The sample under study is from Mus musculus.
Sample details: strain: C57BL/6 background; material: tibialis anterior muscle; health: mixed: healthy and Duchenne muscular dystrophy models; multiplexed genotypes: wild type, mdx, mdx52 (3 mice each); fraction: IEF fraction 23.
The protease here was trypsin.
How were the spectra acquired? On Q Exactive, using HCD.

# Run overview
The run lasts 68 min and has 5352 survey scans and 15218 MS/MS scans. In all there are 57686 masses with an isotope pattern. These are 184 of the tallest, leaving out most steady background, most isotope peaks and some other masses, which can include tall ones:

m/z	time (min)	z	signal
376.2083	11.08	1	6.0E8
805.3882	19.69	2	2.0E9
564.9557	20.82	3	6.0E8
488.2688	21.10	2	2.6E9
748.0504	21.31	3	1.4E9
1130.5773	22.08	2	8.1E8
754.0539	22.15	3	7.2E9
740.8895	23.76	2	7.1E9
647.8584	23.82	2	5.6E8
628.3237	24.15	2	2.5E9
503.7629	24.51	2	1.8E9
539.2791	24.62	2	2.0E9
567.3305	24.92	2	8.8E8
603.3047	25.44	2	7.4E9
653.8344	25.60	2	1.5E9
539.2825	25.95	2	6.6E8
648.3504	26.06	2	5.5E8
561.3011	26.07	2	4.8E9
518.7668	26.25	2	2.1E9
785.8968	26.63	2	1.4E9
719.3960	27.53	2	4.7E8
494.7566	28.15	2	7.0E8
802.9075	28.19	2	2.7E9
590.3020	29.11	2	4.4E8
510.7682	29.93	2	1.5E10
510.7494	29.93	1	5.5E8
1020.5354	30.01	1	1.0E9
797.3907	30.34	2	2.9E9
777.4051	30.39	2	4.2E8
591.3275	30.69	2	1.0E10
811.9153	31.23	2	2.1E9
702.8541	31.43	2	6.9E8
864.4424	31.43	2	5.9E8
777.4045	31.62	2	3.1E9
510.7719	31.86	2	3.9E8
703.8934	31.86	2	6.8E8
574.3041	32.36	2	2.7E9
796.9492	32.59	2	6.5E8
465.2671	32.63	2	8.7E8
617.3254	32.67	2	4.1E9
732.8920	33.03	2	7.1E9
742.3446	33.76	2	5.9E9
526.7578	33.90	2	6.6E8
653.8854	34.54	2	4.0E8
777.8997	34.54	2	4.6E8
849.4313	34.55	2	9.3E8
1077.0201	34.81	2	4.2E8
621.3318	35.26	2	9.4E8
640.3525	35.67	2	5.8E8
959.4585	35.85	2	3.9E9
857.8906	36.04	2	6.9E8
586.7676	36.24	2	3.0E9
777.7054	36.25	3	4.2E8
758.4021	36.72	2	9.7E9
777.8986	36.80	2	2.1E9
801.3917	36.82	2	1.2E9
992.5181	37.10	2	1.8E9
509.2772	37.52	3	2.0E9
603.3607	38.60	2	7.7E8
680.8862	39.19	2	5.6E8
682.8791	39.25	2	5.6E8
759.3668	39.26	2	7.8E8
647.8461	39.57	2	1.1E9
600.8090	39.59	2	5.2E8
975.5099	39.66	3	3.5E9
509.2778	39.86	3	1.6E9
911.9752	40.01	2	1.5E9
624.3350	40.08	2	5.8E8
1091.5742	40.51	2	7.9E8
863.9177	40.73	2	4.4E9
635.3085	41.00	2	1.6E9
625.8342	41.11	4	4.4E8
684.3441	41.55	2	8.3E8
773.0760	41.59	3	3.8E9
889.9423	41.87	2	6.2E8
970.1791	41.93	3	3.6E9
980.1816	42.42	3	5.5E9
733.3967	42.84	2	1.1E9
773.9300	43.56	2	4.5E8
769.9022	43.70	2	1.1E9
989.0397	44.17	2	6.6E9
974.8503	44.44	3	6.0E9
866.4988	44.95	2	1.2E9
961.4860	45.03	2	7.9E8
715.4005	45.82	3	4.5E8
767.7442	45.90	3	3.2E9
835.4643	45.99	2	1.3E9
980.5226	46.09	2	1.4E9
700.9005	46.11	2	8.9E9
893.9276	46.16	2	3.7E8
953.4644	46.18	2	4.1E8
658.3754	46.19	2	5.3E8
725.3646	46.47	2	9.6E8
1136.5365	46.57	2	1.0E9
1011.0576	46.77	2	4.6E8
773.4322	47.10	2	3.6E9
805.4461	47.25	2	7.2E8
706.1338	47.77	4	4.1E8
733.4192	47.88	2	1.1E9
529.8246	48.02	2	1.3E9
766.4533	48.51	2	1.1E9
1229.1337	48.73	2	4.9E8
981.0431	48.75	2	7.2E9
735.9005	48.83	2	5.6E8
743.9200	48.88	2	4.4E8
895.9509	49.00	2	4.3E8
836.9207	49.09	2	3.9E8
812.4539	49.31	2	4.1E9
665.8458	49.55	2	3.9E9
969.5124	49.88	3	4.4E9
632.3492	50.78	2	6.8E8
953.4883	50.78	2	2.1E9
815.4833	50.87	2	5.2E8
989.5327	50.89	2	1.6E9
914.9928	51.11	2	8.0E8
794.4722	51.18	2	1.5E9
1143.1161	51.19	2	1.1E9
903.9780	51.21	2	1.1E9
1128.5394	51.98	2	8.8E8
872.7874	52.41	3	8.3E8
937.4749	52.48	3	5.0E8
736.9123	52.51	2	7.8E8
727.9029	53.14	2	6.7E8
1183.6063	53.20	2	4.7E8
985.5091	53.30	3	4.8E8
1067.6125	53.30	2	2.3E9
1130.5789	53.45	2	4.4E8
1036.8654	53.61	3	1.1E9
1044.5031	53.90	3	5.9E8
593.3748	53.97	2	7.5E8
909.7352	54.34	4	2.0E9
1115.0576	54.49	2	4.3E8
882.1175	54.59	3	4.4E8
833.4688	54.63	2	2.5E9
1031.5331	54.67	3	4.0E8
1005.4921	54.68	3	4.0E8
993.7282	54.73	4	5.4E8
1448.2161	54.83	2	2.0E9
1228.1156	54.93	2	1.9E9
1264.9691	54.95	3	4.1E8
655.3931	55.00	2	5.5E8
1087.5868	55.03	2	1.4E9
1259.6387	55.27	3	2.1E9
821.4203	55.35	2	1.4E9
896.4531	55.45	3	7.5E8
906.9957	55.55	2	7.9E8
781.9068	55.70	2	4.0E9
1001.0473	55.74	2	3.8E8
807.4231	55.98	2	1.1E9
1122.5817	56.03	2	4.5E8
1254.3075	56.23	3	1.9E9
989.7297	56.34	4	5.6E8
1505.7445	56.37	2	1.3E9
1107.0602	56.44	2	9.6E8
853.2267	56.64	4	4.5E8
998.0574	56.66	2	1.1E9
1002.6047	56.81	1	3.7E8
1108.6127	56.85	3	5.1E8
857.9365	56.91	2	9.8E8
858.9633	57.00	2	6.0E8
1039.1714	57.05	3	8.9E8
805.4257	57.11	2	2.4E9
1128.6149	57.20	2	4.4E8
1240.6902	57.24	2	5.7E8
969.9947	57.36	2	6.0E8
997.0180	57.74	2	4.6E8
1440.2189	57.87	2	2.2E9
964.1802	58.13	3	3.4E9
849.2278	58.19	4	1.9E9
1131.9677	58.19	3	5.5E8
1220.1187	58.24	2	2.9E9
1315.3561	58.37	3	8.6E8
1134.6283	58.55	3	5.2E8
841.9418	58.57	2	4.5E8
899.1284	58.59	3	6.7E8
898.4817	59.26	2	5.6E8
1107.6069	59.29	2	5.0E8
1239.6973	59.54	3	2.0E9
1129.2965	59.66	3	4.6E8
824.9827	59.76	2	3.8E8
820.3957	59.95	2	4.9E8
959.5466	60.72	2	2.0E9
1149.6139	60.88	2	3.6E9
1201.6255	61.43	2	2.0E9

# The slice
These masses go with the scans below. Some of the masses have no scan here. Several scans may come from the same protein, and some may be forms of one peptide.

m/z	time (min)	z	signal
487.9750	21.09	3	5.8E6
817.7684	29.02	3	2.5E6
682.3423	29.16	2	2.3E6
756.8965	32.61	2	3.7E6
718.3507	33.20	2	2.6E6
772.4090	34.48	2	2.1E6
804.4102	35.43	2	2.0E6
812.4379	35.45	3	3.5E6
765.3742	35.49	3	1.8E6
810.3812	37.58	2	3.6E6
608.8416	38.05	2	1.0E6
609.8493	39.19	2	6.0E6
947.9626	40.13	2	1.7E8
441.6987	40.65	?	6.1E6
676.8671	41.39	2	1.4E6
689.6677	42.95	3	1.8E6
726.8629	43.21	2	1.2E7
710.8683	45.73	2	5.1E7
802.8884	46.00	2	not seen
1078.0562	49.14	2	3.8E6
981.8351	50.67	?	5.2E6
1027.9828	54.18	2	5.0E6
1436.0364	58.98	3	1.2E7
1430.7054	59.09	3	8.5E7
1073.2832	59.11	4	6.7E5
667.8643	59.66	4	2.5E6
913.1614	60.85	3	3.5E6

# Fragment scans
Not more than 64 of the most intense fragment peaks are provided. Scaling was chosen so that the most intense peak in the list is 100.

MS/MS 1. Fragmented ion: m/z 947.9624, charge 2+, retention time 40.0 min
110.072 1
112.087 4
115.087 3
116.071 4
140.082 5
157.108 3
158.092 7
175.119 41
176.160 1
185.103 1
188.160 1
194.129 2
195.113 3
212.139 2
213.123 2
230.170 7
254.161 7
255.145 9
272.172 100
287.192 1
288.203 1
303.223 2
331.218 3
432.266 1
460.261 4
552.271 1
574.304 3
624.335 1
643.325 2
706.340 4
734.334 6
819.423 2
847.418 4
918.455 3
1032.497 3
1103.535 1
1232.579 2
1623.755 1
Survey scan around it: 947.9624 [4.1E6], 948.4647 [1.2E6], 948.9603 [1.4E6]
Ranked matches:
1. [+229.1629]-TENC[+57.0215]IANAEYIDPR (prob. 0.99)
From: Ecto-ADP-ribosyltransferase 3 (Art3, Q8R2G4)
Labelled peaks: 272.172 y_2 | 175.119 y_1 | 255.145 y_2-NH3 | 158.092 y_1-NH3 | 230.170 whole tag | 254.161 y_2-H2O | 734.334 b_4 | 706.340 a_4 | 847.418 b_5 | 112.087 Imm-R-NH3 | 460.261 b_2 | 331.218 b_1 | 918.455 b_6 | 574.304 b_3 | 157.108 y_1-H2O | 1032.497 b_7 | 819.423 a_5 | 303.223 a_1 | 1232.579 b_9 | 432.266 a_2 | 1103.535 b_8 | 1623.755 b_12

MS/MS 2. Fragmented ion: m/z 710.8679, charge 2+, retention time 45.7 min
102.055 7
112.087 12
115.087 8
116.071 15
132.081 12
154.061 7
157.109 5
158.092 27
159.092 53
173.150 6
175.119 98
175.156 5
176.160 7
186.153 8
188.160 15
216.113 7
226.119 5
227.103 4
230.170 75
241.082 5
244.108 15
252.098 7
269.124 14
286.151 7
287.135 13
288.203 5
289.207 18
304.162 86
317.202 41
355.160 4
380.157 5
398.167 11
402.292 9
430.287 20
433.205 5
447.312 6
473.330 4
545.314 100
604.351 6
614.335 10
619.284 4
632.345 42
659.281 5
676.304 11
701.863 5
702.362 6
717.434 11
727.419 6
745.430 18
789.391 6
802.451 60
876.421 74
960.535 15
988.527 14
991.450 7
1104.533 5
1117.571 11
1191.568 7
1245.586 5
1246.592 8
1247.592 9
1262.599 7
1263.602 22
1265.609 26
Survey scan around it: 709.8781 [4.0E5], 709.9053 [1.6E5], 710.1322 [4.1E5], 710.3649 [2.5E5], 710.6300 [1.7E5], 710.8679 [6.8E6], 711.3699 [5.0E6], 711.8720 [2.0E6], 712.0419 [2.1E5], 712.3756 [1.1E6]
Ranked matches:
1. [+229.1629]-SLDSLGWEER (prob. 0.99)
From: 4'-phosphopantetheine phosphatase (Pank4, Q80YV4)
Labelled peaks: 545.314 b_3 | 175.119 y_1 | 304.162 y_2 | 230.170 whole tag | 876.421 y_7 | 802.451 b_6 | 159.092 Imm-W | 632.345 b_4 | 317.202 b_1 | 158.092 y_1-NH3 | 430.287 b_2 | 745.430 b_5 | 289.207 a_1 | 960.535 a_7 | 244.108 int GW | 988.527 b_7 | 287.135 y_2-NH3 | 112.087 Imm-R-NH3 | 1117.571 b_8 | 717.434 a_5 | 676.304 y_5 | 614.335 b_4-H2O | 402.292 a_2 | 102.055 Imm-E | 991.450 y_8 | 216.113 int GW-CO | 286.151 y_2-H2O | 702.362 p-H2O 2+ iso1 | 604.351 a_4 | 789.391 y_6 | 727.419 b_5-H2O | 1104.533 y_9 | 701.863 p-H2O 2+ | 659.281 y_5-NH3 | 157.109 y_1-H2O | 433.205 y_3 | 619.284 y_4

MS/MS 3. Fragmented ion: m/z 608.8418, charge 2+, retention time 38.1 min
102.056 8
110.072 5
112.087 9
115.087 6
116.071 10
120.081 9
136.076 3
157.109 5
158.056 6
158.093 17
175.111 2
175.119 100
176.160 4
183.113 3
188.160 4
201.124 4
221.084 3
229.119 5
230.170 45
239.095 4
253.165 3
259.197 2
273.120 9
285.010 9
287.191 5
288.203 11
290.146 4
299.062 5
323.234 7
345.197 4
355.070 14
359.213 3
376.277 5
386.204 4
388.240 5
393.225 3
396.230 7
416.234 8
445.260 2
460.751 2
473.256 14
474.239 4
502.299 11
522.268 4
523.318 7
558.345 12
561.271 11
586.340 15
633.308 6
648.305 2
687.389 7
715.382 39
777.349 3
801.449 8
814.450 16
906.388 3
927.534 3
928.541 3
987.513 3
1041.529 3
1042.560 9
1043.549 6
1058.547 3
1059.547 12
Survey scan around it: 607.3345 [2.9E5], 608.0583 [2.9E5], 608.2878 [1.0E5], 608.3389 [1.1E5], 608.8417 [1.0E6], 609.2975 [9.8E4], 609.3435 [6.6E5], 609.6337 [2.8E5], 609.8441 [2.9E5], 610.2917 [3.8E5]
Ranked matches:
1. [+229.1629]-GEGIEVLDR (prob. 0.99)
From: Liprin-beta-1 (Ppfibp1, Q8C8U0)
Labelled peaks: 175.119 y_1 | 230.170 whole tag | 715.382 b_5 | 158.093 y_1-NH3 | 814.450 b_6 | 586.340 b_4 | 473.256 b_3 | 558.345 a_4 | 502.299 y_4 | 112.087 Imm-R-NH3 | 1042.560 b_8 | 273.120 y_2-NH3 | 801.449 y_7 | 102.056 Imm-E | 416.234 b_2 | 687.389 a_5 | 157.109 y_1-H2O | 229.119 int EV | 388.240 a_2 | 287.191 b_1 | 290.146 y_2 | 386.204 y_3-NH3 | 201.124 int EV-CO | 928.541 b_7 iso1 | 927.534 b_7 | 445.260 a_3 | 259.197 a_1

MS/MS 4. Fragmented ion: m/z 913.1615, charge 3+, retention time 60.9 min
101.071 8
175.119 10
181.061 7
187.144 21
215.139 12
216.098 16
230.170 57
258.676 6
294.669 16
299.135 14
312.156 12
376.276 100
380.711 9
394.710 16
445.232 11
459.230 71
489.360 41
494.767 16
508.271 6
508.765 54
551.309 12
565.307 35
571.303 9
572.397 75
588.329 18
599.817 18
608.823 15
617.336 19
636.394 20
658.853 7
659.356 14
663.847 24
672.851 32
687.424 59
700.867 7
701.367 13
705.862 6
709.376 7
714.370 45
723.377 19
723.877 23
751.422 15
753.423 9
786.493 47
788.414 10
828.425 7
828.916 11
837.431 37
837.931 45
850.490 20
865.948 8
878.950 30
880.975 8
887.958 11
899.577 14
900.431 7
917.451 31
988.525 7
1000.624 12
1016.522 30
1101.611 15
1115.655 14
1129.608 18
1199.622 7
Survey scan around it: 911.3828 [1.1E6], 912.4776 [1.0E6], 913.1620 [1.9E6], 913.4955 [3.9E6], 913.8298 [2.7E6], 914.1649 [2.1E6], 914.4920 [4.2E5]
Ranked matches:
1. [+229.1629]-SRDAEEVISQTIDTIVDM[+15.9949]IK[+229.1629] (prob. 0.99)
From: Collagen alpha-1(VI) chain (Col6a1, Q04857)
Labelled peaks: 376.276 y_1 | 572.397 y_3-CH4SO | 459.230 b_6 2+ | 687.424 y_4-CH4SO | 230.170 whole tag | 508.765 b_7 2+ | 786.493 y_5-CH4SO | 837.931 b_13 2+ iso1 | 714.370 b_11-H2O 2+ | 489.360 y_2 | 837.431 b_13 2+ | 565.307 b_8 2+ | 672.851 b_10 2+ | 917.451 b_6 | 878.950 b_14-H2O 2+ | 1016.522 b_7 | 663.847 b_10-H2O 2+ | 723.877 b_11 2+ iso1 | 187.144 int TI-CO | 850.490 y_5 | 636.394 y_3 | 723.377 b_11 2+ | 599.817 b_9-H2O 2+ | 1129.608 b_8 | 588.329 b_3 | 394.710 b_5 2+ | 294.669 b_3 2+ | 216.098 int SQ | 608.823 b_9 2+ | 751.422 y_4 | 1101.611 a_8 | 1115.655 y_8-CH4SO | 899.577 y_6-CH4SO | 1000.624 y_7-CH4SO | 215.139 int TI | 887.958 b_14 2+ | 828.916 b_13-NH3 2+ | 788.414 b_5 | 571.303 b_3-NH3 | 101.071 Imm-Q | 828.425 b_13-H2O 2+ | 1199.622 b_9-NH3 | 988.525 a_7 | 900.431 b_6-NH3

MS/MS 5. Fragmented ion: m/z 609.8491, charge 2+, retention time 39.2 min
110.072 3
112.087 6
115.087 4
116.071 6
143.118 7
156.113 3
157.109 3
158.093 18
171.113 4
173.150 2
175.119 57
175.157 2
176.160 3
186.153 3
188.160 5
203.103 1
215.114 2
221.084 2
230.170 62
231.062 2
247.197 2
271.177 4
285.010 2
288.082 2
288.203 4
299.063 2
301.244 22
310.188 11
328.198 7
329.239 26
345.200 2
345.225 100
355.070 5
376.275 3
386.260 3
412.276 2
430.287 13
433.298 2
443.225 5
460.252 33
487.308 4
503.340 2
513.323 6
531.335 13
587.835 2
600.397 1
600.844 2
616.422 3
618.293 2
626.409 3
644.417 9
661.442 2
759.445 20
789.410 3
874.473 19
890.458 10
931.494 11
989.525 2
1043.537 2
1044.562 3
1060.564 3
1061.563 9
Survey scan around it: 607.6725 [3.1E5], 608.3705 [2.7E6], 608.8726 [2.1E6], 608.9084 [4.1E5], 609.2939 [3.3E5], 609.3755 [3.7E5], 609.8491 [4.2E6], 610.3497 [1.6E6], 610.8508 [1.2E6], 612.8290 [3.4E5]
Ranked matches:
1. [+229.1629]-VTTLDN[+0.9840]GLR (prob. 0.99)
From: Mitochondrial-processing peptidase subunit alpha (Pmpca, Q9DC61)
Labelled peaks: 345.225 y_3 | 230.170 whole tag | 175.119 y_1 | 460.252 y_4 | 329.239 b_1 | 301.244 a_1 | 759.445 b_5 | 874.473 b_6 | 158.093 y_1-NH3 | 430.287 b_2 | 531.335 b_3 | 931.494 b_7 | 890.458 y_8 | 644.417 b_4 | 143.118 int GL-CO | 328.198 y_3-NH3 | 513.323 b_3-H2O | 112.087 Imm-R-NH3 | 443.225 y_4-NH3 | 271.177 y_2-NH3 | 171.113 int GL | 288.203 y_2 | 626.409 b_4-H2O | 157.109 y_1-H2O | 616.422 a_4 | 789.410 y_7 | 288.082 int DN[+0.9840]G | 503.340 a_3 | 231.062 int DN[+0.9840] | 600.844 p-H2O 2+ | 412.276 b_2-H2O | 203.103 int TT

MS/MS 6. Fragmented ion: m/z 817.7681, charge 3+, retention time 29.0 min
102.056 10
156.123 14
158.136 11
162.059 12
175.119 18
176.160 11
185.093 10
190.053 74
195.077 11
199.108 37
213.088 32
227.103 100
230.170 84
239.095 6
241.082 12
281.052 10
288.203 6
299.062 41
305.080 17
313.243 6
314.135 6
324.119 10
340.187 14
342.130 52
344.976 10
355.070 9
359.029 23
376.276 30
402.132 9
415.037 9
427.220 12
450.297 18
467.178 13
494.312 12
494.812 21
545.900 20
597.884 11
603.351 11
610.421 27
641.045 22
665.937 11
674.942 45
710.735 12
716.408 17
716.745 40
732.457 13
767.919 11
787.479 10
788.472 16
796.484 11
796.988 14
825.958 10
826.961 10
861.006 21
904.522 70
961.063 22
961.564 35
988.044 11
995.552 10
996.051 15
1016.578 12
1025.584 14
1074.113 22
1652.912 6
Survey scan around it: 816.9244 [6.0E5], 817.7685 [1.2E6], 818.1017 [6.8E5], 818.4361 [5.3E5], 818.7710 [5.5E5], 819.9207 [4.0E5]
Ranked matches:
1. [+42.0106]-M[+15.9949]DPEISEQDEEK[+229.1629]K[+229.1629]K[+229.1629] (prob. 0.99)
From: Rieske domain-containing protein (Rfesd, Q8K2P6)
Labelled peaks: 230.170 whole tag | 190.053 b_1 | 904.522 y_9 2+ | 342.130 int DPE | 674.942 y_5 2+ | 716.745 y_12 3+ iso1 | 961.564 y_10 2+ iso1 | 376.276 y_1 | 610.421 y_4 2+ | 961.063 y_10 2+ | 1074.113 y_12 2+ | 861.006 y_8 2+ | 545.900 y_3 2+ | 716.408 y_12 3+ | 305.080 b_2 | 1025.584 y_11 2+ | 796.988 y_7 2+ iso1 | 340.187 int PEI | 732.457 y_6 2+ | 467.178 b_4-CH4SO | 427.220 int PEIS | 1016.578 y_11-H2O 2+ | 241.082 b_2-CH4SO | 162.059 a_1 | 796.484 y_7 2+ | 665.937 y_5-H2O 2+ | 324.119 int DPE-H2O | 102.056 Imm-E | 787.479 y_7-H2O 2+ | 402.132 b_3

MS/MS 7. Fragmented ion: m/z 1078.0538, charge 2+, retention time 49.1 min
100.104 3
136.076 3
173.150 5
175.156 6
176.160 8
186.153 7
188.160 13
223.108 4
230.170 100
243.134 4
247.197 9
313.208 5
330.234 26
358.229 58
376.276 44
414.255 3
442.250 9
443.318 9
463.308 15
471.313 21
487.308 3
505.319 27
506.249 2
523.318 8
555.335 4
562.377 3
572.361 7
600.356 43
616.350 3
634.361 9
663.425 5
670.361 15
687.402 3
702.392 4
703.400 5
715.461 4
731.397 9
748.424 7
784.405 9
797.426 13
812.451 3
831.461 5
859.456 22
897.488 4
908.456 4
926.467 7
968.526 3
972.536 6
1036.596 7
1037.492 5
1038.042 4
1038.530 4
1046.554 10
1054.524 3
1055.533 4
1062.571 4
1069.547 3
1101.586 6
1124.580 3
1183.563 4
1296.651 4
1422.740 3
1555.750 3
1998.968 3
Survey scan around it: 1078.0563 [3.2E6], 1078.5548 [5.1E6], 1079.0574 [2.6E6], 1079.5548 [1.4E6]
Ranked matches:
1. [+229.1629]-QLEMQLEQEYEEK[+229.1629] (prob. 0.99)
From: Myosin XVIIIb (Myo18b, E9PV66)
Labelled peaks: 230.170 whole tag | 358.229 b_1 | 376.276 y_1 | 600.356 b_3 | 505.319 y_2 | 330.234 a_1 | 859.456 b_5 | 471.313 b_2 | 797.426 y_4 | 731.397 b_4 | 443.318 a_2 | 634.361 y_3 | 926.467 y_5 | 572.361 a_3 | 1101.586 b_7 | 972.536 b_6 | 1037.492 y_6-NH3 | 831.461 a_5 | 703.400 a_4 | 243.134 int LE | 1055.533 y_6 iso1 | 1183.563 y_7 | 908.456 y_5-H2O | 1296.651 y_8 | 1054.524 y_6 | 616.350 y_3-H2O | 136.076 Imm-Y | 487.308 y_2-H2O | 1069.547 p-NH3 2+ | 1555.750 y_10

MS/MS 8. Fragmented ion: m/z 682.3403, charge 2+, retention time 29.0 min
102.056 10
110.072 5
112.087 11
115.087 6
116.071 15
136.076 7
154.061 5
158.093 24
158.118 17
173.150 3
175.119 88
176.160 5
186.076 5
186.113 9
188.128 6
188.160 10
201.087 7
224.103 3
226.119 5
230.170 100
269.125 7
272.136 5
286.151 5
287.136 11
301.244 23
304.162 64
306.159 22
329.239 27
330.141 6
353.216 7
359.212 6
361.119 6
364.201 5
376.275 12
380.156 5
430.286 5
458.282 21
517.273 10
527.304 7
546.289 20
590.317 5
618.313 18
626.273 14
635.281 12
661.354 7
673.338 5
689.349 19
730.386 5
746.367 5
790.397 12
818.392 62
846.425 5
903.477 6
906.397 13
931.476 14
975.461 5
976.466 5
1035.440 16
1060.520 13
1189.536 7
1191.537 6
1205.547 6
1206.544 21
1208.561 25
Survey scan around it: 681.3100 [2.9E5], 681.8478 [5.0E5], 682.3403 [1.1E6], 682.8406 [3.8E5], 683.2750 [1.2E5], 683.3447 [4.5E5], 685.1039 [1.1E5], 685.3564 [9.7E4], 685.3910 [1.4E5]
Ranked matches:
1. [+229.1629]-VEC[+57.0215]AEIEER (prob. 0.99)
From: GA-binding protein subunit beta-1 (Gabpb1, Q00420)
Labelled peaks: 230.170 whole tag | 175.119 y_1 | 304.162 y_2 | 818.392 b_5 | 329.239 b_1 | 158.093 y_1-NH3 | 301.244 a_1 | 458.282 b_2 | 546.289 y_4 | 689.349 b_4 | 618.313 b_3 | 1035.440 y_8 | 931.476 b_6 | 906.397 y_7 | 1060.520 b_7 | 790.397 a_5 | 287.136 y_2-NH3 | 112.087 Imm-R-NH3 | 102.056 Imm-E | 201.087 int AE | 661.354 a_4 | 903.477 a_6 | 361.119 int EC[+57.0215]A | 673.338 p-H2O 2+ | 430.286 a_2 | 590.317 a_3 | 746.367 y_6 | 286.151 y_2-H2O

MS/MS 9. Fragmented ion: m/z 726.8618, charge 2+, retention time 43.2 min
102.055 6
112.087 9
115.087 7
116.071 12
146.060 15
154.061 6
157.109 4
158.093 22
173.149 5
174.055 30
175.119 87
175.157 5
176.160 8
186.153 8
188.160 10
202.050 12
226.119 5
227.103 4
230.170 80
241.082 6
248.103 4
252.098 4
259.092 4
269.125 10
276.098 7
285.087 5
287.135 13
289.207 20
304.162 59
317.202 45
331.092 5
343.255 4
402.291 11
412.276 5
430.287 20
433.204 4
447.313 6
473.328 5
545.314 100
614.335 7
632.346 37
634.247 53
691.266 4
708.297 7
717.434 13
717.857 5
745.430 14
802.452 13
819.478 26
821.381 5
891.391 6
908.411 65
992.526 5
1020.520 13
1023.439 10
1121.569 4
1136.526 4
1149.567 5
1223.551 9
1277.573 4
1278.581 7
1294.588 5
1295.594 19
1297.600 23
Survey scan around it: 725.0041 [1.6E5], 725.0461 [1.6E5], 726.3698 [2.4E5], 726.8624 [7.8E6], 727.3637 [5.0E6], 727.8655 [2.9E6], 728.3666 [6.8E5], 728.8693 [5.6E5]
Relative to scan 2, this peptide measures about 31.99 Da heavier. Shared peaks include scan 2's b_2, b_3, b_4, b_5, b_6, y_1, y_2 and y_3. Moved by the same mass: scan 2's b_7 to 1020.520, b_8 to 1149.567, y_5 to 708.297, y_6 to 821.381, y_7 to 908.411.
Ranked matches:
1. [+229.1629]-SLDSLGW[+31.9898]EER (prob. 0.90)
From: 4'-phosphopantetheine phosphatase (Pank4, Q80YV4)
Labelled peaks: 545.314 b_3 | 175.119 y_1 | 230.170 whole tag | 908.411 y_7 | 304.162 y_2 | 634.247 y_4-NH3 | 317.202 b_1 | 632.346 b_4 | 158.093 y_1-NH3 | 289.207 a_1 | 430.287 b_2 | 745.430 b_5 | 1020.520 b_7 | 287.135 y_2-NH3 | 802.452 b_6 | 717.434 a_5 | 402.291 a_2 | 1023.439 y_8 | 112.087 Imm-R-NH3 | 276.098 int GW[+31.9898] | 614.335 b_4-H2O | 708.297 y_5 | 102.055 Imm-E | 891.391 y_7-NH3 | 241.082 int EE-H2O | 717.857 p-H2O 2+ | 1149.567 b_8 | 412.276 b_2-H2O | 992.526 a_7 | 821.381 y_6 | 157.109 y_1-H2O | 1136.526 y_9 | 259.092 int EE | 248.103 int GW[+31.9898]-CO | 1121.569 a_8 | 691.266 y_5-NH3 | 433.204 y_3

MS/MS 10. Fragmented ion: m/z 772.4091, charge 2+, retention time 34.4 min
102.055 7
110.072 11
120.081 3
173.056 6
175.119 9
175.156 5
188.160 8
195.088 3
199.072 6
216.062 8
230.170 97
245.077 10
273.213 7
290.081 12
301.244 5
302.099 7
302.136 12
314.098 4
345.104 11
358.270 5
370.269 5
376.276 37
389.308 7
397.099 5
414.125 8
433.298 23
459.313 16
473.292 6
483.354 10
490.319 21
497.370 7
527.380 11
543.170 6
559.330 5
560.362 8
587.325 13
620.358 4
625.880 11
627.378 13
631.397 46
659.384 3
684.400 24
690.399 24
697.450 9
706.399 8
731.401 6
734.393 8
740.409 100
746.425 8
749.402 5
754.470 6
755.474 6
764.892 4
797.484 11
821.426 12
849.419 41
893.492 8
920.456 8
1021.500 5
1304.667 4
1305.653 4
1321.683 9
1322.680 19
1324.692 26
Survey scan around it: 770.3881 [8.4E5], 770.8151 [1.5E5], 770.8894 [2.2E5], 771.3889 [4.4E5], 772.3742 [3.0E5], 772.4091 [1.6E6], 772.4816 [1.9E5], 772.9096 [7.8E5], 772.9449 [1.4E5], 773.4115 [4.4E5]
Ranked matches:
1. [+229.1629]-EK[+100.0160]FDATM[+15.9949]K[+229.1629] (prob. 0.40)
From: Carnitine O-palmitoyltransferase 2, mitochondrial (Cpt2, P52825), if the peptide is right
Labelled peaks: 740.409 p-CH4SO 2+ | 230.170 whole tag | 631.397 y_4-CH4SO | 849.419 b_4 | 376.276 y_1 | 459.313 y_2-CH4SO | 587.325 b_2 | 821.426 a_4 | 893.492 y_6-CH4SO | 706.399 a_3 | 746.425 y_5-CH4SO | 560.362 y_3-CH4SO | 734.393 b_3 | 920.456 b_5 | 102.055 Imm-E | 559.330 a_2 | 1021.500 b_6 | 120.081 Imm-F

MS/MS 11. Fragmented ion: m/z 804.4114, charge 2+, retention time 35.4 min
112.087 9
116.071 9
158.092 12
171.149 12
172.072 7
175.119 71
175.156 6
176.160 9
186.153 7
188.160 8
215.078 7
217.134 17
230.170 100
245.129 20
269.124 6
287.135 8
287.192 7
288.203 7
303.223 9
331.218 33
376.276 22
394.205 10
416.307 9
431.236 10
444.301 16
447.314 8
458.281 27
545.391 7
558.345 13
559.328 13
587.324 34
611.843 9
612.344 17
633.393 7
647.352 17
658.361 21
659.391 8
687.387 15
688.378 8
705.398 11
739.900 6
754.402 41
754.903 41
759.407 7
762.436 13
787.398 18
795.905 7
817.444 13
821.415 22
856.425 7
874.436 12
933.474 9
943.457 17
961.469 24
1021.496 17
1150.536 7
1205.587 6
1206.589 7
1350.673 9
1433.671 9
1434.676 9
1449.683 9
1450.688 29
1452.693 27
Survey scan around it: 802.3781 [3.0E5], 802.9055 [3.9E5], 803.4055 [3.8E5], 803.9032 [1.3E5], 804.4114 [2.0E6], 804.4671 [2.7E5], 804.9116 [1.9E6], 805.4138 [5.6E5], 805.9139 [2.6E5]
Ranked matches:
1. [+229.1629]-K[+100.0160]EAESSPFVER (prob. 0.90)
From: Endoplasmin (Hsp90b1, P08113)
Labelled peaks: 230.170 whole tag | 175.119 y_1 | 587.324 b_2 | 458.281 b_1 | 961.469 b_6 | 821.415 y_7 | 658.361 b_3 | 787.398 b_4 | 647.352 y_5 | 943.457 b_6-H2O | 1021.496 y_9 | 559.328 a_2 | 874.436 b_5 | 158.092 y_1-NH3 | 933.474 a_6 | 112.087 Imm-R-NH3 | 287.135 y_2-NH3 | 1150.536 y_10 | 1206.589 b_8 iso1 | 759.407 a_4 | 856.425 b_5-H2O | 1205.587 b_8

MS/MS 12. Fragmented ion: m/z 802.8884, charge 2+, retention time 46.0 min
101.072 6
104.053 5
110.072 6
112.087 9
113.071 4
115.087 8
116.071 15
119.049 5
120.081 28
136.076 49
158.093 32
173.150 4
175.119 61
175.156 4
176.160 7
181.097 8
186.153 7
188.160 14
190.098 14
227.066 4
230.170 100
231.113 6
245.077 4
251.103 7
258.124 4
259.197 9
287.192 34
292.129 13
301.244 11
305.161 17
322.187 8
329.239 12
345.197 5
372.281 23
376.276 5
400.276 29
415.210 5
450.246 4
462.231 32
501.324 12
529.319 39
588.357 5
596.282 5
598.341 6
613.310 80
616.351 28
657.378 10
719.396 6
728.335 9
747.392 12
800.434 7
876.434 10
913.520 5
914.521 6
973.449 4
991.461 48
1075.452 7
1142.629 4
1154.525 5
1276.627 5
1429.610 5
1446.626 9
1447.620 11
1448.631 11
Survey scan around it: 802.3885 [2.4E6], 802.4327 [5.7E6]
Ranked matches:
1. [+229.1629]-GLESMEDYQFR picked at isotope +1 (prob. 0.99)
From: Myeloid cell nuclear differentiation antigen-like protein (Mndal, D0QMC3)
Labelled peaks: 230.170 whole tag | 613.310 y_4 | 175.119 y_1 | 136.076 Imm-Y | 991.461 b_7 | 529.319 b_3 | 287.192 b_1 | 158.093 y_1-NH3 | 400.276 b_2 | 616.351 b_4 | 120.081 Imm-F | 372.281 a_2 | 305.161 y_2-NH3 | 292.129 int YQ | 501.324 a_3 | 747.392 b_5 | 876.434 b_6 | 112.087 Imm-R-NH3 | 728.335 y_5 | 259.197 a_1 | 322.187 y_2 | 1075.452 y_8 | 101.072 Imm-Q | 598.341 b_4-H2O | 719.396 a_5 | 588.357 a_4 | 104.053 Imm-M | 1154.525 b_8 | 596.282 y_4-NH3 | 227.066 int ED-H2O | 973.449 b_7-H2O | 450.246 y_3 | 245.077 int ED

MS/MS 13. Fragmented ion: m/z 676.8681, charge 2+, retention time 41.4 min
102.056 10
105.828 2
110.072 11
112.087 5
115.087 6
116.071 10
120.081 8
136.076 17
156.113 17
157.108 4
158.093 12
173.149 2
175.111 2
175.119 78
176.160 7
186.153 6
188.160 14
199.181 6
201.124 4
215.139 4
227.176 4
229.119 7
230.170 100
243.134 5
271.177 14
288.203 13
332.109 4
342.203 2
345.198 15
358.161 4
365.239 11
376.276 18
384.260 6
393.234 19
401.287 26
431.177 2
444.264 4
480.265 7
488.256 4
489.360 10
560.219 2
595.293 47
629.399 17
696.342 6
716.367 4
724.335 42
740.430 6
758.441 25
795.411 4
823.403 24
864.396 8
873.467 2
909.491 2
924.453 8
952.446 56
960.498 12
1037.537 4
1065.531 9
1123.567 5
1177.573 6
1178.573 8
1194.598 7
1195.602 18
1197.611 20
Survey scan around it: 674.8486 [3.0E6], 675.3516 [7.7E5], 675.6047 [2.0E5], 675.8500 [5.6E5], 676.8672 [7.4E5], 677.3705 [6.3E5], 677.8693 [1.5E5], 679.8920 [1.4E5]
Ranked matches:
1. [+229.1629]-YSDEVEIIR (prob. 0.99)
From: Collagen alpha-1(VI) chain (Col6a1, Q04857)
Labelled peaks: 230.170 whole tag | 175.119 y_1 | 952.446 b_6 | 595.293 b_3 | 724.335 b_4 | 401.287 y_3 | 758.441 y_6 | 823.403 b_5 | 393.234 b_1 | 629.399 y_5 | 136.076 Imm-Y | 271.177 y_2-NH3 | 288.203 y_2 | 960.498 y_8 | 158.093 y_1-NH3 | 365.239 a_1 | 102.056 Imm-E | 1065.531 b_7 | 924.453 a_6 | 229.119 int EV | 480.265 b_2 | 199.181 int II-CO | 696.342 a_4 | 740.430 y_6-H2O | 384.260 y_3-NH3 | 112.087 Imm-R-NH3 | 243.134 int EI | 332.109 int SDE | 358.161 int EVE | 795.411 a_5 | 215.139 int EI-CO | 227.176 int II | 157.108 y_1-H2O | 1037.537 a_7 | 201.124 int EV-CO | 342.203 int VEI | 431.177 int SDEV | 873.467 y_7

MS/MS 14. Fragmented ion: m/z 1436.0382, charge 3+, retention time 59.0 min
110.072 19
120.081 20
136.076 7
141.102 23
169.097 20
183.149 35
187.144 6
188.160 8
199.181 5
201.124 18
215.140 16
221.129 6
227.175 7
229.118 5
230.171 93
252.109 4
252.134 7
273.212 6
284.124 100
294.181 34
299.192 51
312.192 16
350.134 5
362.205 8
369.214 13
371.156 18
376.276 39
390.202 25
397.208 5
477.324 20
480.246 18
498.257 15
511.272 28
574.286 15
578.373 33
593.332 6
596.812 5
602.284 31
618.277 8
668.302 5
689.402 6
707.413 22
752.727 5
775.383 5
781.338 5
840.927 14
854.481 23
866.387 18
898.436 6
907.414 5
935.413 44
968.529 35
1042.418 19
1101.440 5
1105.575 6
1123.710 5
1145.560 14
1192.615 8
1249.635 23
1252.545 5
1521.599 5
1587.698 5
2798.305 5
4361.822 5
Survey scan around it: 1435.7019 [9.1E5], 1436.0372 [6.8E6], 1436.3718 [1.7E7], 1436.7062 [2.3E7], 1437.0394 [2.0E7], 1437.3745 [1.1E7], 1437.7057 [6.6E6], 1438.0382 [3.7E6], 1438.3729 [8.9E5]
Ranked matches:
1. [+229.1629]-C[+57.0215]P[+15.9949]DYTC[+57.0215]PITFSSPADITILLDSSASVGSHNFETTK[+229.1629] (prob. 0.70)
From: Collagen alpha-1(VI) chain (Col6a1, Q04857), if the peptide is right
Labelled peaks: 284.124 int PAD | 230.171 whole tag | 376.276 y_1 | 968.529 y_6 | 294.181 int PIT-H2O | 578.373 y_3 | 390.202 b_1 | 1249.635 y_9 | 854.481 y_5 | 707.413 y_4 | 477.324 y_2 | 120.081 Imm-F | 1042.418 b_6 | 110.072 Imm-H | 371.156 int SPAD | 312.192 int PIT | 498.257 int PADIT | 840.927 y_14 2+ | 362.205 a_1 | 618.277 b_3 | 1192.615 y_8 | 136.076 Imm-Y | 898.436 y_15 2+ | 1105.575 y_7 | 689.402 y_4-H2O | 781.338 b_4 | 397.208 int PADI | 1587.698 b_11 | 596.812 y_8 2+ | 1252.545 b_8

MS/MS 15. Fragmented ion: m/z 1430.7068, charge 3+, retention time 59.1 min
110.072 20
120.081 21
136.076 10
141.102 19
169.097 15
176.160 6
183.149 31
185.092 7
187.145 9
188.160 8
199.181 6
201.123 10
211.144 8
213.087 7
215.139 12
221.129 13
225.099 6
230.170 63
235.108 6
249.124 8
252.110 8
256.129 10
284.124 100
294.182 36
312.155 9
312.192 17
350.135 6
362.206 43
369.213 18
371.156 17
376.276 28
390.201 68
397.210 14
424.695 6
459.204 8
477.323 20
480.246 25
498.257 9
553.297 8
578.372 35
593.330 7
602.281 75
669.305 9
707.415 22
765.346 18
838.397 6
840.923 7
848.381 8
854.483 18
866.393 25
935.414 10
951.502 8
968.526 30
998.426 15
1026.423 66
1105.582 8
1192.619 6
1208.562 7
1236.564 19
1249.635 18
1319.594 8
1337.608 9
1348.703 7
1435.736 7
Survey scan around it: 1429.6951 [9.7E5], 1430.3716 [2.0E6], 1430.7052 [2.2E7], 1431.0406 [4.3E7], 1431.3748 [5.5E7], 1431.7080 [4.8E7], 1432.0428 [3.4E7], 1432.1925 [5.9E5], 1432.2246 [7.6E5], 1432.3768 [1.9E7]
Ranked matches:
1. [+229.1629]-C[+57.0215]PDYTC[+57.0215]PITFSSPADITILLDSSASVGSHNFETTK[+229.1629] (prob. 0.99)
From: Collagen alpha-1(VI) chain (Col6a1, Q04857)
Labelled peaks: 284.124 int PAD | 602.281 b_3 | 390.201 b_1 | 1026.423 b_6 | 230.170 whole tag | 362.206 a_1 | 294.182 int PIT-H2O | 578.372 y_3 | 183.149 int PI-CO | 968.526 y_6 | 376.276 y_1 | 866.393 b_5 | 707.415 y_4 | 120.081 Imm-F | 477.323 y_2 | 110.072 Imm-H | 1236.564 b_8 | 141.102 int PA-CO | 1249.635 y_9 | 765.346 b_4 | 854.483 y_5 | 371.156 int SPAD | 312.192 int PIT | 998.426 a_6 | 169.097 int PA | 397.210 int PADI | 221.129 int TF-CO | 215.139 int IT | 136.076 Imm-Y | 256.129 int SPA | 498.257 int PADIT | 187.145 int IT-CO | 1337.608 b_9 | 1105.582 y_7 | 252.110 int HN | 211.144 int PI | 553.297 y_7 2+ | 951.502 y_6-NH3 | 249.124 int TF | 848.381 b_5-H2O | 1319.594 b_9-H2O | 185.092 int SP | 1208.562 a_8 | 840.923 y_14 2+ | 1348.703 y_10 | 213.087 int PD | 1435.736 y_11 | 1192.619 y_8 | 225.099 int SH | 235.108 int FS | 838.397 a_5

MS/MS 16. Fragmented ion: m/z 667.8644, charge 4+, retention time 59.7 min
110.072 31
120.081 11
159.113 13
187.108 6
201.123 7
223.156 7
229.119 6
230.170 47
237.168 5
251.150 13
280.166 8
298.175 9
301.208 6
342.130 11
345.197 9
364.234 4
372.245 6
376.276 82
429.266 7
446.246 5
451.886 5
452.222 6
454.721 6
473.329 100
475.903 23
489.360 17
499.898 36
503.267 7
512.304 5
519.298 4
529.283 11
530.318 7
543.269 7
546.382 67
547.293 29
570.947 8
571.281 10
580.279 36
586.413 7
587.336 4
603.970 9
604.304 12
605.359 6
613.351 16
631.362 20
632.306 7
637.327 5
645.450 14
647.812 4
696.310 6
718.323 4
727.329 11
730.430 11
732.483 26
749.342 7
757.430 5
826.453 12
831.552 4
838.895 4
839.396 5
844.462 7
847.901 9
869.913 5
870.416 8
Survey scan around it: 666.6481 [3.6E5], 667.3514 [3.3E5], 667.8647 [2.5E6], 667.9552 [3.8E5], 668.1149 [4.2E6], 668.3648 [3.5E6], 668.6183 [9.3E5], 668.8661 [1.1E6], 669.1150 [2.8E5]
Ranked matches:
1. [+229.1629]-DTTPLSVLC[+57.0215]GADIQVVSVGIK[+229.1629] + a calcium ion in place of two protons (+37.947 Da) (site open) (prob. 0.90)
From: Collagen alpha-1(VI) chain (Col6a1, Q04857)
Labelled peaks: 376.276 y_1 | 546.382 y_3 | 230.170 whole tag | 547.293 b_3 | 732.483 y_5 | 489.360 y_2 | 645.450 y_4 | 826.453 b_6-H2O | 529.283 b_3-H2O | 345.197 b_1 | 298.175 int PLS | 280.166 int PLS-H2O | 844.462 b_6 | 757.430 b_5 | 446.246 b_2 | 831.552 y_6 | 519.298 a_3

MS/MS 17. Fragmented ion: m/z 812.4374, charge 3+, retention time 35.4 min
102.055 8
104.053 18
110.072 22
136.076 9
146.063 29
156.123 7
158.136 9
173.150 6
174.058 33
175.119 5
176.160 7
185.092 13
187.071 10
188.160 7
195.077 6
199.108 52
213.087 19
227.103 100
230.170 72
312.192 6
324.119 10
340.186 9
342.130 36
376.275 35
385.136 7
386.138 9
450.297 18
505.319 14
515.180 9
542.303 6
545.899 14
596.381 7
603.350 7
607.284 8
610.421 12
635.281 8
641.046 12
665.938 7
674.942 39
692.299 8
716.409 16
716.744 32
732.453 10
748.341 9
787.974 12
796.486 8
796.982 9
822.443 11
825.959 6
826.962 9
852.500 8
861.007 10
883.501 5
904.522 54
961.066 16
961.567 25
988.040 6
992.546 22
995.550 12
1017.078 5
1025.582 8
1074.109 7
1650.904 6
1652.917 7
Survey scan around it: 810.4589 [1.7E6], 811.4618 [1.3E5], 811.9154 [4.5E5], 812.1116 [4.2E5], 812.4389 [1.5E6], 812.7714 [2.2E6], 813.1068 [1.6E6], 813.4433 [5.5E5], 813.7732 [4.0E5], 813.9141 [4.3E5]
Compared with scan 6, the neutral mass is about 15.99 Da lighter. The peaks in common include scan 6's y_6 2+, y_7 2+, y_8 2+, y_9 2+, y_10 2+, y_11 2+, y_12 2+ and y_12 3+. Moved by the same mass: that scan's b_1 to 174.058, b_3 to 386.138.
Ranked matches:
1. [+42.0106]-MDPEISEQDEEK[+229.1629]K[+229.1629]K[+229.1629] (prob. 0.99)
From: Rieske domain-containing protein (Rfesd, Q8K2P6)
Labelled peaks: 230.170 whole tag | 904.522 y_9 2+ | 674.942 y_5 2+ | 342.130 int DPE | 376.275 y_1 | 174.058 b_1 | 716.744 y_12 3+ iso1 | 146.063 a_1 | 961.567 y_10 2+ iso1 | 104.053 Imm-M | 961.066 y_10 2+ | 716.409 y_12 3+ | 545.899 y_3 2+ | 610.421 y_4 2+ | 787.974 y_7-NH3 2+ | 732.453 y_6 2+ | 861.007 y_8 2+ | 324.119 int DPE-H2O | 386.138 b_3 | 796.982 y_7 2+ iso1 | 515.180 b_4 | 340.186 int PEI | 796.486 y_7 2+ | 1025.582 y_11 2+ | 102.055 Imm-E | 852.500 y_8-NH3 2+ | 665.938 y_5-H2O 2+ | 1074.109 y_12 2+ | 1017.078 y_11-NH3 2+

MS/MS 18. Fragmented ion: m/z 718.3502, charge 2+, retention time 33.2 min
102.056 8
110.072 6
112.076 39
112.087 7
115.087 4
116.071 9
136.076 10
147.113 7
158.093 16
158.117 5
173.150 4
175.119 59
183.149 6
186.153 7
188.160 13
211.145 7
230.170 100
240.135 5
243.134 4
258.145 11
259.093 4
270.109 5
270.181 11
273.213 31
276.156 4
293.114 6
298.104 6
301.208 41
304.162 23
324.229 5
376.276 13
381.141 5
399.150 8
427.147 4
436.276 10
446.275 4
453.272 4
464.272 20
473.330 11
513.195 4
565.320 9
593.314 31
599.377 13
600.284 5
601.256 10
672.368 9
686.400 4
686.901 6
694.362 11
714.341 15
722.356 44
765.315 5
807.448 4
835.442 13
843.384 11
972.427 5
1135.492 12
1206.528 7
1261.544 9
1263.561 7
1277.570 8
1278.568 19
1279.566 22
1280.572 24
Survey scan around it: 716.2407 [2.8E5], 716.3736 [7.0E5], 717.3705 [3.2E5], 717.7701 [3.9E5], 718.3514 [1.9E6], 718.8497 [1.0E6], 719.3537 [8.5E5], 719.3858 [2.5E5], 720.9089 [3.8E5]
Ranked matches:
1. [+229.1629]-AYEEIAD[-18.0106]EER (prob. 0.75)
2. [+229.1629]-AYEEIADE[-18.0106]ER (prob. 0.10)
From: Myomesin 2 (Myom2, Q14BI5)
Labelled peaks, taking the likeliest candidate: 230.170 whole tag | 175.119 y_1 | 722.356 b_4 | 301.208 b_1 | 593.314 b_3 | 273.213 a_1 | 304.162 y_2 | 464.272 b_2 | 158.093 y_1-NH3 | 714.341 y_6 | 835.442 b_5 | 1135.492 y_9 | 694.362 a_4 | 843.384 y_7 | 136.076 Imm-Y | 436.276 a_2 | 601.256 y_5 | 565.320 a_3 | 102.056 Imm-E | 112.087 Imm-R-NH3 | 293.114 int YE | 298.104 int AD[-18.0106]E | 972.427 y_8 | 427.147 int AD[-18.0106]EE | 807.448 a_5 | 259.093 int EE | 513.195 y_4-NH3 | 243.134 int EI

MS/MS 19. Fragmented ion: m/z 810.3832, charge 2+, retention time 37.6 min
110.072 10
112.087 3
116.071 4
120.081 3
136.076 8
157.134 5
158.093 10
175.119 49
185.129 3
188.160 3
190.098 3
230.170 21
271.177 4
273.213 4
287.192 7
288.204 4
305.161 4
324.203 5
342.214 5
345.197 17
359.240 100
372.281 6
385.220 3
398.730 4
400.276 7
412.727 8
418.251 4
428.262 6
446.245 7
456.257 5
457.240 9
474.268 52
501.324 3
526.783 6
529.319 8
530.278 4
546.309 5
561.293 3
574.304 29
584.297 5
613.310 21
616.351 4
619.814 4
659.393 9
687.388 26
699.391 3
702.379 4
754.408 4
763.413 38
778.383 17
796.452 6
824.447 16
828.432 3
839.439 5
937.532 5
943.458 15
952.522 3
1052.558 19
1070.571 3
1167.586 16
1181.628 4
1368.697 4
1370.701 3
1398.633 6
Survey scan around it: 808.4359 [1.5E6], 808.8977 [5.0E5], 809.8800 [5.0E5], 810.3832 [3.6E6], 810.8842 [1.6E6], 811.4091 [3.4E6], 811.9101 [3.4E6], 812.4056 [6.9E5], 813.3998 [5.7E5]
Ranked matches:
1. [+229.1629]-GLESM[+15.9949]EDYQFR (prob. 0.99)
From: Myeloid cell nuclear differentiation antigen-like protein (Mndal, D0QMC3)
Labelled peaks: 175.119 y_1 | 613.310 y_4 | 230.170 whole tag | 778.383 p-CH4SO 2+ | 943.458 b_7-CH4SO | 158.093 y_1-NH3 | 529.319 b_3 | 136.076 Imm-Y | 287.192 b_1 | 400.276 b_2 | 372.281 a_2 | 616.351 b_4 | 305.161 y_2-NH3 | 120.081 Imm-F | 112.087 Imm-R-NH3 | 501.324 a_3 | 699.391 b_5-CH4SO | 828.432 b_6-CH4SO

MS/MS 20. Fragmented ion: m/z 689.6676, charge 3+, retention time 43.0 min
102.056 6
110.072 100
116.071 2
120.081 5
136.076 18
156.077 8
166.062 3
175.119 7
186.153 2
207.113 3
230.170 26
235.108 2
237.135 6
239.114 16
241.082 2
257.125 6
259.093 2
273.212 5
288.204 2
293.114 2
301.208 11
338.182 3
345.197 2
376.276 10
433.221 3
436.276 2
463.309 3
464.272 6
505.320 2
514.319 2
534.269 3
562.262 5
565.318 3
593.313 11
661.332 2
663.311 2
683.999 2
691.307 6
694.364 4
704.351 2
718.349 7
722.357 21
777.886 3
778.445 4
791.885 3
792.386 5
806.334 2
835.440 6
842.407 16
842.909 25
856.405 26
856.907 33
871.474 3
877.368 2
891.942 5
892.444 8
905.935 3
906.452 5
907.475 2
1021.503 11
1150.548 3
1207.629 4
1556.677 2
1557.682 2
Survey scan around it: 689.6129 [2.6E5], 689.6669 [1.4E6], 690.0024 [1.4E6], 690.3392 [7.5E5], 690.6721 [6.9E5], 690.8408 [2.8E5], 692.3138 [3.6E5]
Ranked matches:
1. [+229.1629]-AYEEIADEERFEVHT (prob. 0.99)
From: Myomesin 2 (Myom2, Q14BI5)
Labelled peaks: 110.072 Imm-H | 856.907 b_12 2+ iso1 | 230.170 whole tag | 856.405 b_12 2+ | 722.357 b_4 | 136.076 Imm-Y | 239.114 y_2-H2O | 593.313 b_3 | 301.208 b_1 | 1021.503 b_7 | 718.349 b_10 2+ | 464.272 b_2 | 237.135 int VH | 102.056 y_1-H2O | 835.440 b_5 | 257.125 y_2 | 120.081 Imm-F | 273.212 a_1 | 792.386 b_11 2+ iso1 | 562.262 int EERF | 694.364 a_4 | 905.935 b_13 2+ | 791.885 b_11 2+ | 565.318 a_3 | 338.182 y_3-H2O | 433.221 int ERF | 1150.548 b_8 | 683.999 p-NH3 3+ | 259.093 int EE | 436.276 a_2 | 293.114 int YE | 704.351 b_4-H2O | 241.082 int EE-H2O

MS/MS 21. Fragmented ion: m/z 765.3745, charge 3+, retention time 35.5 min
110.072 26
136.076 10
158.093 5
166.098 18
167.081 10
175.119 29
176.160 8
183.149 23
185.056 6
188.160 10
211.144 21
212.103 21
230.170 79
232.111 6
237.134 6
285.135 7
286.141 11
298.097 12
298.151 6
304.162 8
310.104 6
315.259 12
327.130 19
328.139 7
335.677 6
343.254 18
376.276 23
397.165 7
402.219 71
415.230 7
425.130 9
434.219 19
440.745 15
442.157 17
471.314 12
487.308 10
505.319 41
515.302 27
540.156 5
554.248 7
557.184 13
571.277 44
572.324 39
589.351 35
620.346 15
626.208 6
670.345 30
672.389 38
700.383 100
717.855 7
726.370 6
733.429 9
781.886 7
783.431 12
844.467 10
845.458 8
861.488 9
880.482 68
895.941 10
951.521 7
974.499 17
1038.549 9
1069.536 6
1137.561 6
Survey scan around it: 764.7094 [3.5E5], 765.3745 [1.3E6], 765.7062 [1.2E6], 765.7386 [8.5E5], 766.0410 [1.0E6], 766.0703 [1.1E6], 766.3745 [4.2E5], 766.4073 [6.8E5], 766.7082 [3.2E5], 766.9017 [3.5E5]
Ranked matches:
1. [+229.1629]-GDIGQPNDDDSAPLVHC[+57.0215]VR (prob. 0.99)
From: Huntingtin (Htt, P42859)
Labelled peaks: 700.383 b_5 | 230.170 whole tag | 402.219 b_2 | 880.482 y_7 | 571.277 y_4 | 572.324 b_4 | 672.389 a_5 | 670.345 y_5 | 175.119 y_1 | 515.302 b_3 | 110.072 Imm-H | 183.149 int PL-CO | 212.103 int PN | 211.144 int PL | 434.219 y_3 | 327.130 int PND | 442.157 int PNDD | 440.745 y_7 2+ | 557.184 int PNDDD | 783.431 y_6 | 298.097 int HC[+57.0215] | 286.141 y_4 2+ | 487.308 a_3 | 1038.549 y_9 | 554.248 y_4-NH3 | 951.521 y_8 | 397.165 int VHC[+57.0215] | 335.677 y_5 2+ | 237.134 int VH | 158.093 y_1-NH3

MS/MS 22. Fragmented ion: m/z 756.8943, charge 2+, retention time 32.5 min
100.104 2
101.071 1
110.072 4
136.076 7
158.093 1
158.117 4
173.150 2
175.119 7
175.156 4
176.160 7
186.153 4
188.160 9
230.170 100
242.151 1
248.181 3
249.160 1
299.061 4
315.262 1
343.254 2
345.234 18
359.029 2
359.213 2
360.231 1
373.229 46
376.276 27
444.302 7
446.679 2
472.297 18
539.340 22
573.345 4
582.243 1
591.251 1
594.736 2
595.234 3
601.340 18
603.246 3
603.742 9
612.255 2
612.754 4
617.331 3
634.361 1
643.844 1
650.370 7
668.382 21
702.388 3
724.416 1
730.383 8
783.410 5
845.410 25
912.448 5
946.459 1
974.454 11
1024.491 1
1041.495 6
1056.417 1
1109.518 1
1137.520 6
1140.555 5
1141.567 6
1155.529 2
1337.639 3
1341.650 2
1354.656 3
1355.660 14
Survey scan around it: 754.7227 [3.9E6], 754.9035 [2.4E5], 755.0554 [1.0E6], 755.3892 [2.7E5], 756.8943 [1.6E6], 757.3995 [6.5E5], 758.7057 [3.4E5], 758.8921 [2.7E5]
Ranked matches:
1. [+229.1629]-E[+14.0157]VEEDEYK[+229.1629] (prob. 0.90)
From: Endoplasmin (Hsp90b1, P08113)
Labelled peaks: 230.170 whole tag | 373.229 b_1 | 376.276 y_1 | 845.410 b_5 | 539.340 y_2 | 668.382 y_3 | 345.234 a_1 | 601.340 b_3 | 472.297 b_2 | 974.454 b_6 | 730.383 b_4 | 136.076 Imm-Y | 444.302 a_2 | 650.370 y_3-H2O | 1137.520 b_7 | 1041.495 y_6 | 1141.567 y_7 iso1 | 783.410 y_4 | 1140.555 y_7 | 912.448 y_5 | 573.345 a_3 | 702.388 a_4 | 1109.518 a_7 | 946.459 a_6

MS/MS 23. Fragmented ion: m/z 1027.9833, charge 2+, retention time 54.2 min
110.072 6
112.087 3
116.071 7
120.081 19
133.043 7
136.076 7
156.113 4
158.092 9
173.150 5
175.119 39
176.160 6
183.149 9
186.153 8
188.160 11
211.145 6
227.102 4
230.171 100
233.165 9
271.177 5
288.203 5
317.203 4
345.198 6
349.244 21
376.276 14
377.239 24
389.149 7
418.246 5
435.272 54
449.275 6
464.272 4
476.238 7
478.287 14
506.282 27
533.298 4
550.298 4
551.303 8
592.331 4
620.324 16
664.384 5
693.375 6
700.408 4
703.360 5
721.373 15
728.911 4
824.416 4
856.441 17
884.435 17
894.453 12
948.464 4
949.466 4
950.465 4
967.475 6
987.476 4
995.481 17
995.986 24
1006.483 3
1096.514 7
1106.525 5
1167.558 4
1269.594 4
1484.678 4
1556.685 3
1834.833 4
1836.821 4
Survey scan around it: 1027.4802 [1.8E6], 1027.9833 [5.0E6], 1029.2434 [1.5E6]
Ranked matches:
1. [+229.1629]-FENTYM[+15.9949]EAC[+57.0215]LDFIR picked at isotope +1 (prob. 0.99)
From: 4'-phosphopantetheine phosphatase (Pank4, Q80YV4)
Labelled peaks: 230.171 whole tag | 435.272 y_3 | 175.119 y_1 | 506.282 b_2 | 377.239 b_1 | 995.986 p-CH4SO 2+ iso1 | 349.244 a_1 | 120.081 Imm-F | 995.481 p-CH4SO 2+ | 884.435 b_5 | 856.441 a_5 | 620.324 b_3 | 721.373 b_4 | 478.287 a_2 | 894.453 y_7 | 158.092 y_1-NH3 | 551.303 y_4 iso1 | 133.043 Imm-C(cam) | 1096.514 b_7-CH4SO | 389.149 int C[+57.0215]LD | 136.076 Imm-Y | 693.375 a_4 | 967.475 b_6-CH4SO | 288.203 y_2 | 1106.525 y_9-CH4SO | 418.246 y_3-NH3 | 271.177 y_2-NH3 | 703.360 b_4-H2O | 592.331 a_3 | 1167.558 b_8-CH4SO | 1484.678 y_12-CH4SO | 550.298 y_4 | 1269.594 y_10-CH4SO | 112.087 Imm-R-NH3

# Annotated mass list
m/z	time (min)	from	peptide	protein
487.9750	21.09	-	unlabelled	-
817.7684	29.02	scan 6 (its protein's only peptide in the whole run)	[+42.0106]-M[+15.9949]DPEISEQDEEK[+229.1629]K[+229.1629]K[+229.1629]	Rfesd (rests on one peptide)
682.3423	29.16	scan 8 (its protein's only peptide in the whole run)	[+229.1629]-VEC[+57.0215]AEIEER	Gabpb1 (rests on one peptide)
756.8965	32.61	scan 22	[+229.1629]-E[+14.0157]VEEDEYK[+229.1629]	Hsp90b1
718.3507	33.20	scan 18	[+229.1629]-AYEEIAD[-18.0106]EER (site uncertain)	Myom2
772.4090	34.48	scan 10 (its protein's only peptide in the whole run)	[+229.1629]-EK[+100.0160]FDATM[+15.9949]K[+229.1629] (only a guess)	Cpt2, if the peptide is right (rests on one peptide)
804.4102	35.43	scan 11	[+229.1629]-K[+100.0160]EAESSPFVER	Hsp90b1
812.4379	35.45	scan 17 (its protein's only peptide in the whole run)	[+42.0106]-MDPEISEQDEEK[+229.1629]K[+229.1629]K[+229.1629]	Rfesd (rests on one peptide)
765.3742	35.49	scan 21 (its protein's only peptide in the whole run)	[+229.1629]-GDIGQPNDDDSAPLVHC[+57.0215]VR	Htt (rests on one peptide)
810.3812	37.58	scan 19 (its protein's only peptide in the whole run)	[+229.1629]-GLESM[+15.9949]EDYQFR	Mndal (rests on one peptide)
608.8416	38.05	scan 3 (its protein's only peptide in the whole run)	[+229.1629]-GEGIEVLDR	Ppfibp1 (rests on one peptide)
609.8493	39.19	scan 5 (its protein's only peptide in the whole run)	[+229.1629]-VTTLDN[+0.9840]GLR	Pmpca (rests on one peptide)
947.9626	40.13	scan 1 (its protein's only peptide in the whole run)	[+229.1629]-TENC[+57.0215]IANAEYIDPR	Art3 (rests on one peptide)
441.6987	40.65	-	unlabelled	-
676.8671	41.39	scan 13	[+229.1629]-YSDEVEIIR	Col6a1
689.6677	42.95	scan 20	[+229.1629]-AYEEIADEERFEVHT	Myom2
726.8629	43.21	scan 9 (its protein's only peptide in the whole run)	[+229.1629]-SLDSLGW[+31.9898]EER	Pank4 (rests on one peptide)
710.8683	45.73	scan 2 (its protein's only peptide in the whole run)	[+229.1629]-SLDSLGWEER	Pank4 (rests on one peptide)
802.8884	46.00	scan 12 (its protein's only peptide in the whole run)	[+229.1629]-GLESMEDYQFR picked at isotope +1	Mndal (rests on one peptide)
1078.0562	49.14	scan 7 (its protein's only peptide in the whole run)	[+229.1629]-QLEMQLEQEYEEK[+229.1629]	Myo18b (rests on one peptide)
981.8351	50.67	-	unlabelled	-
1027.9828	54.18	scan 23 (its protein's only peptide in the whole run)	[+229.1629]-FENTYM[+15.9949]EAC[+57.0215]LDFIR picked at isotope +1	Pank4 (rests on one peptide)
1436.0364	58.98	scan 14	[+229.1629]-C[+57.0215]P[+15.9949]DYTC[+57.0215]PITFSSPADITILLDSSASVGSHNFETTK[+229.1629] (uncertain)	Col6a1, if the peptide is right
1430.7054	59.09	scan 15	[+229.1629]-C[+57.0215]PDYTC[+57.0215]PITFSSPADITILLDSSASVGSHNFETTK[+229.1629]	Col6a1
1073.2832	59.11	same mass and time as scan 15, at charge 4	[+229.1629]-C[+57.0215]PDYTC[+57.0215]PITFSSPADITILLDSSASVGSHNFETTK[+229.1629]	Col6a1
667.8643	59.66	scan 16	[+229.1629]-DTTPLSVLC[+57.0215]GADIQVVSVGIK[+229.1629] plus a calcium ion in place of two protons (+37.947 Da), site not determined	Col6a1
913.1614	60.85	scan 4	[+229.1629]-SRDAEEVISQTIDTIVDM[+15.9949]IK[+229.1629]	Col6a1

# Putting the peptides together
- Scans 2, 9 and 23: 2 peptides of 4'-phosphopantetheine phosphatase (Pank4, Q80YV4). These scans cover residues 96-109 and 544-553 of its 820 residues.
- Scans 4, 13, 15 and 16: 4 peptides of Collagen alpha-1(VI) chain (Col6a1, Q04857). These scans cover residues 92-100, 220-239, 736-756 and 812-846 of its 1025 residues. Scan 14 may belong here too.
- Scans 11 and 22: 2 peptides of Endoplasmin (Hsp90b1, P08113). These scans cover residues 349-356 and 547-557 of its 802 residues.
- Scans 18 and 20: 2 peptides of Myomesin 2 (Myom2, Q14BI5). These scans cover residues 946-960 of its 1463 residues.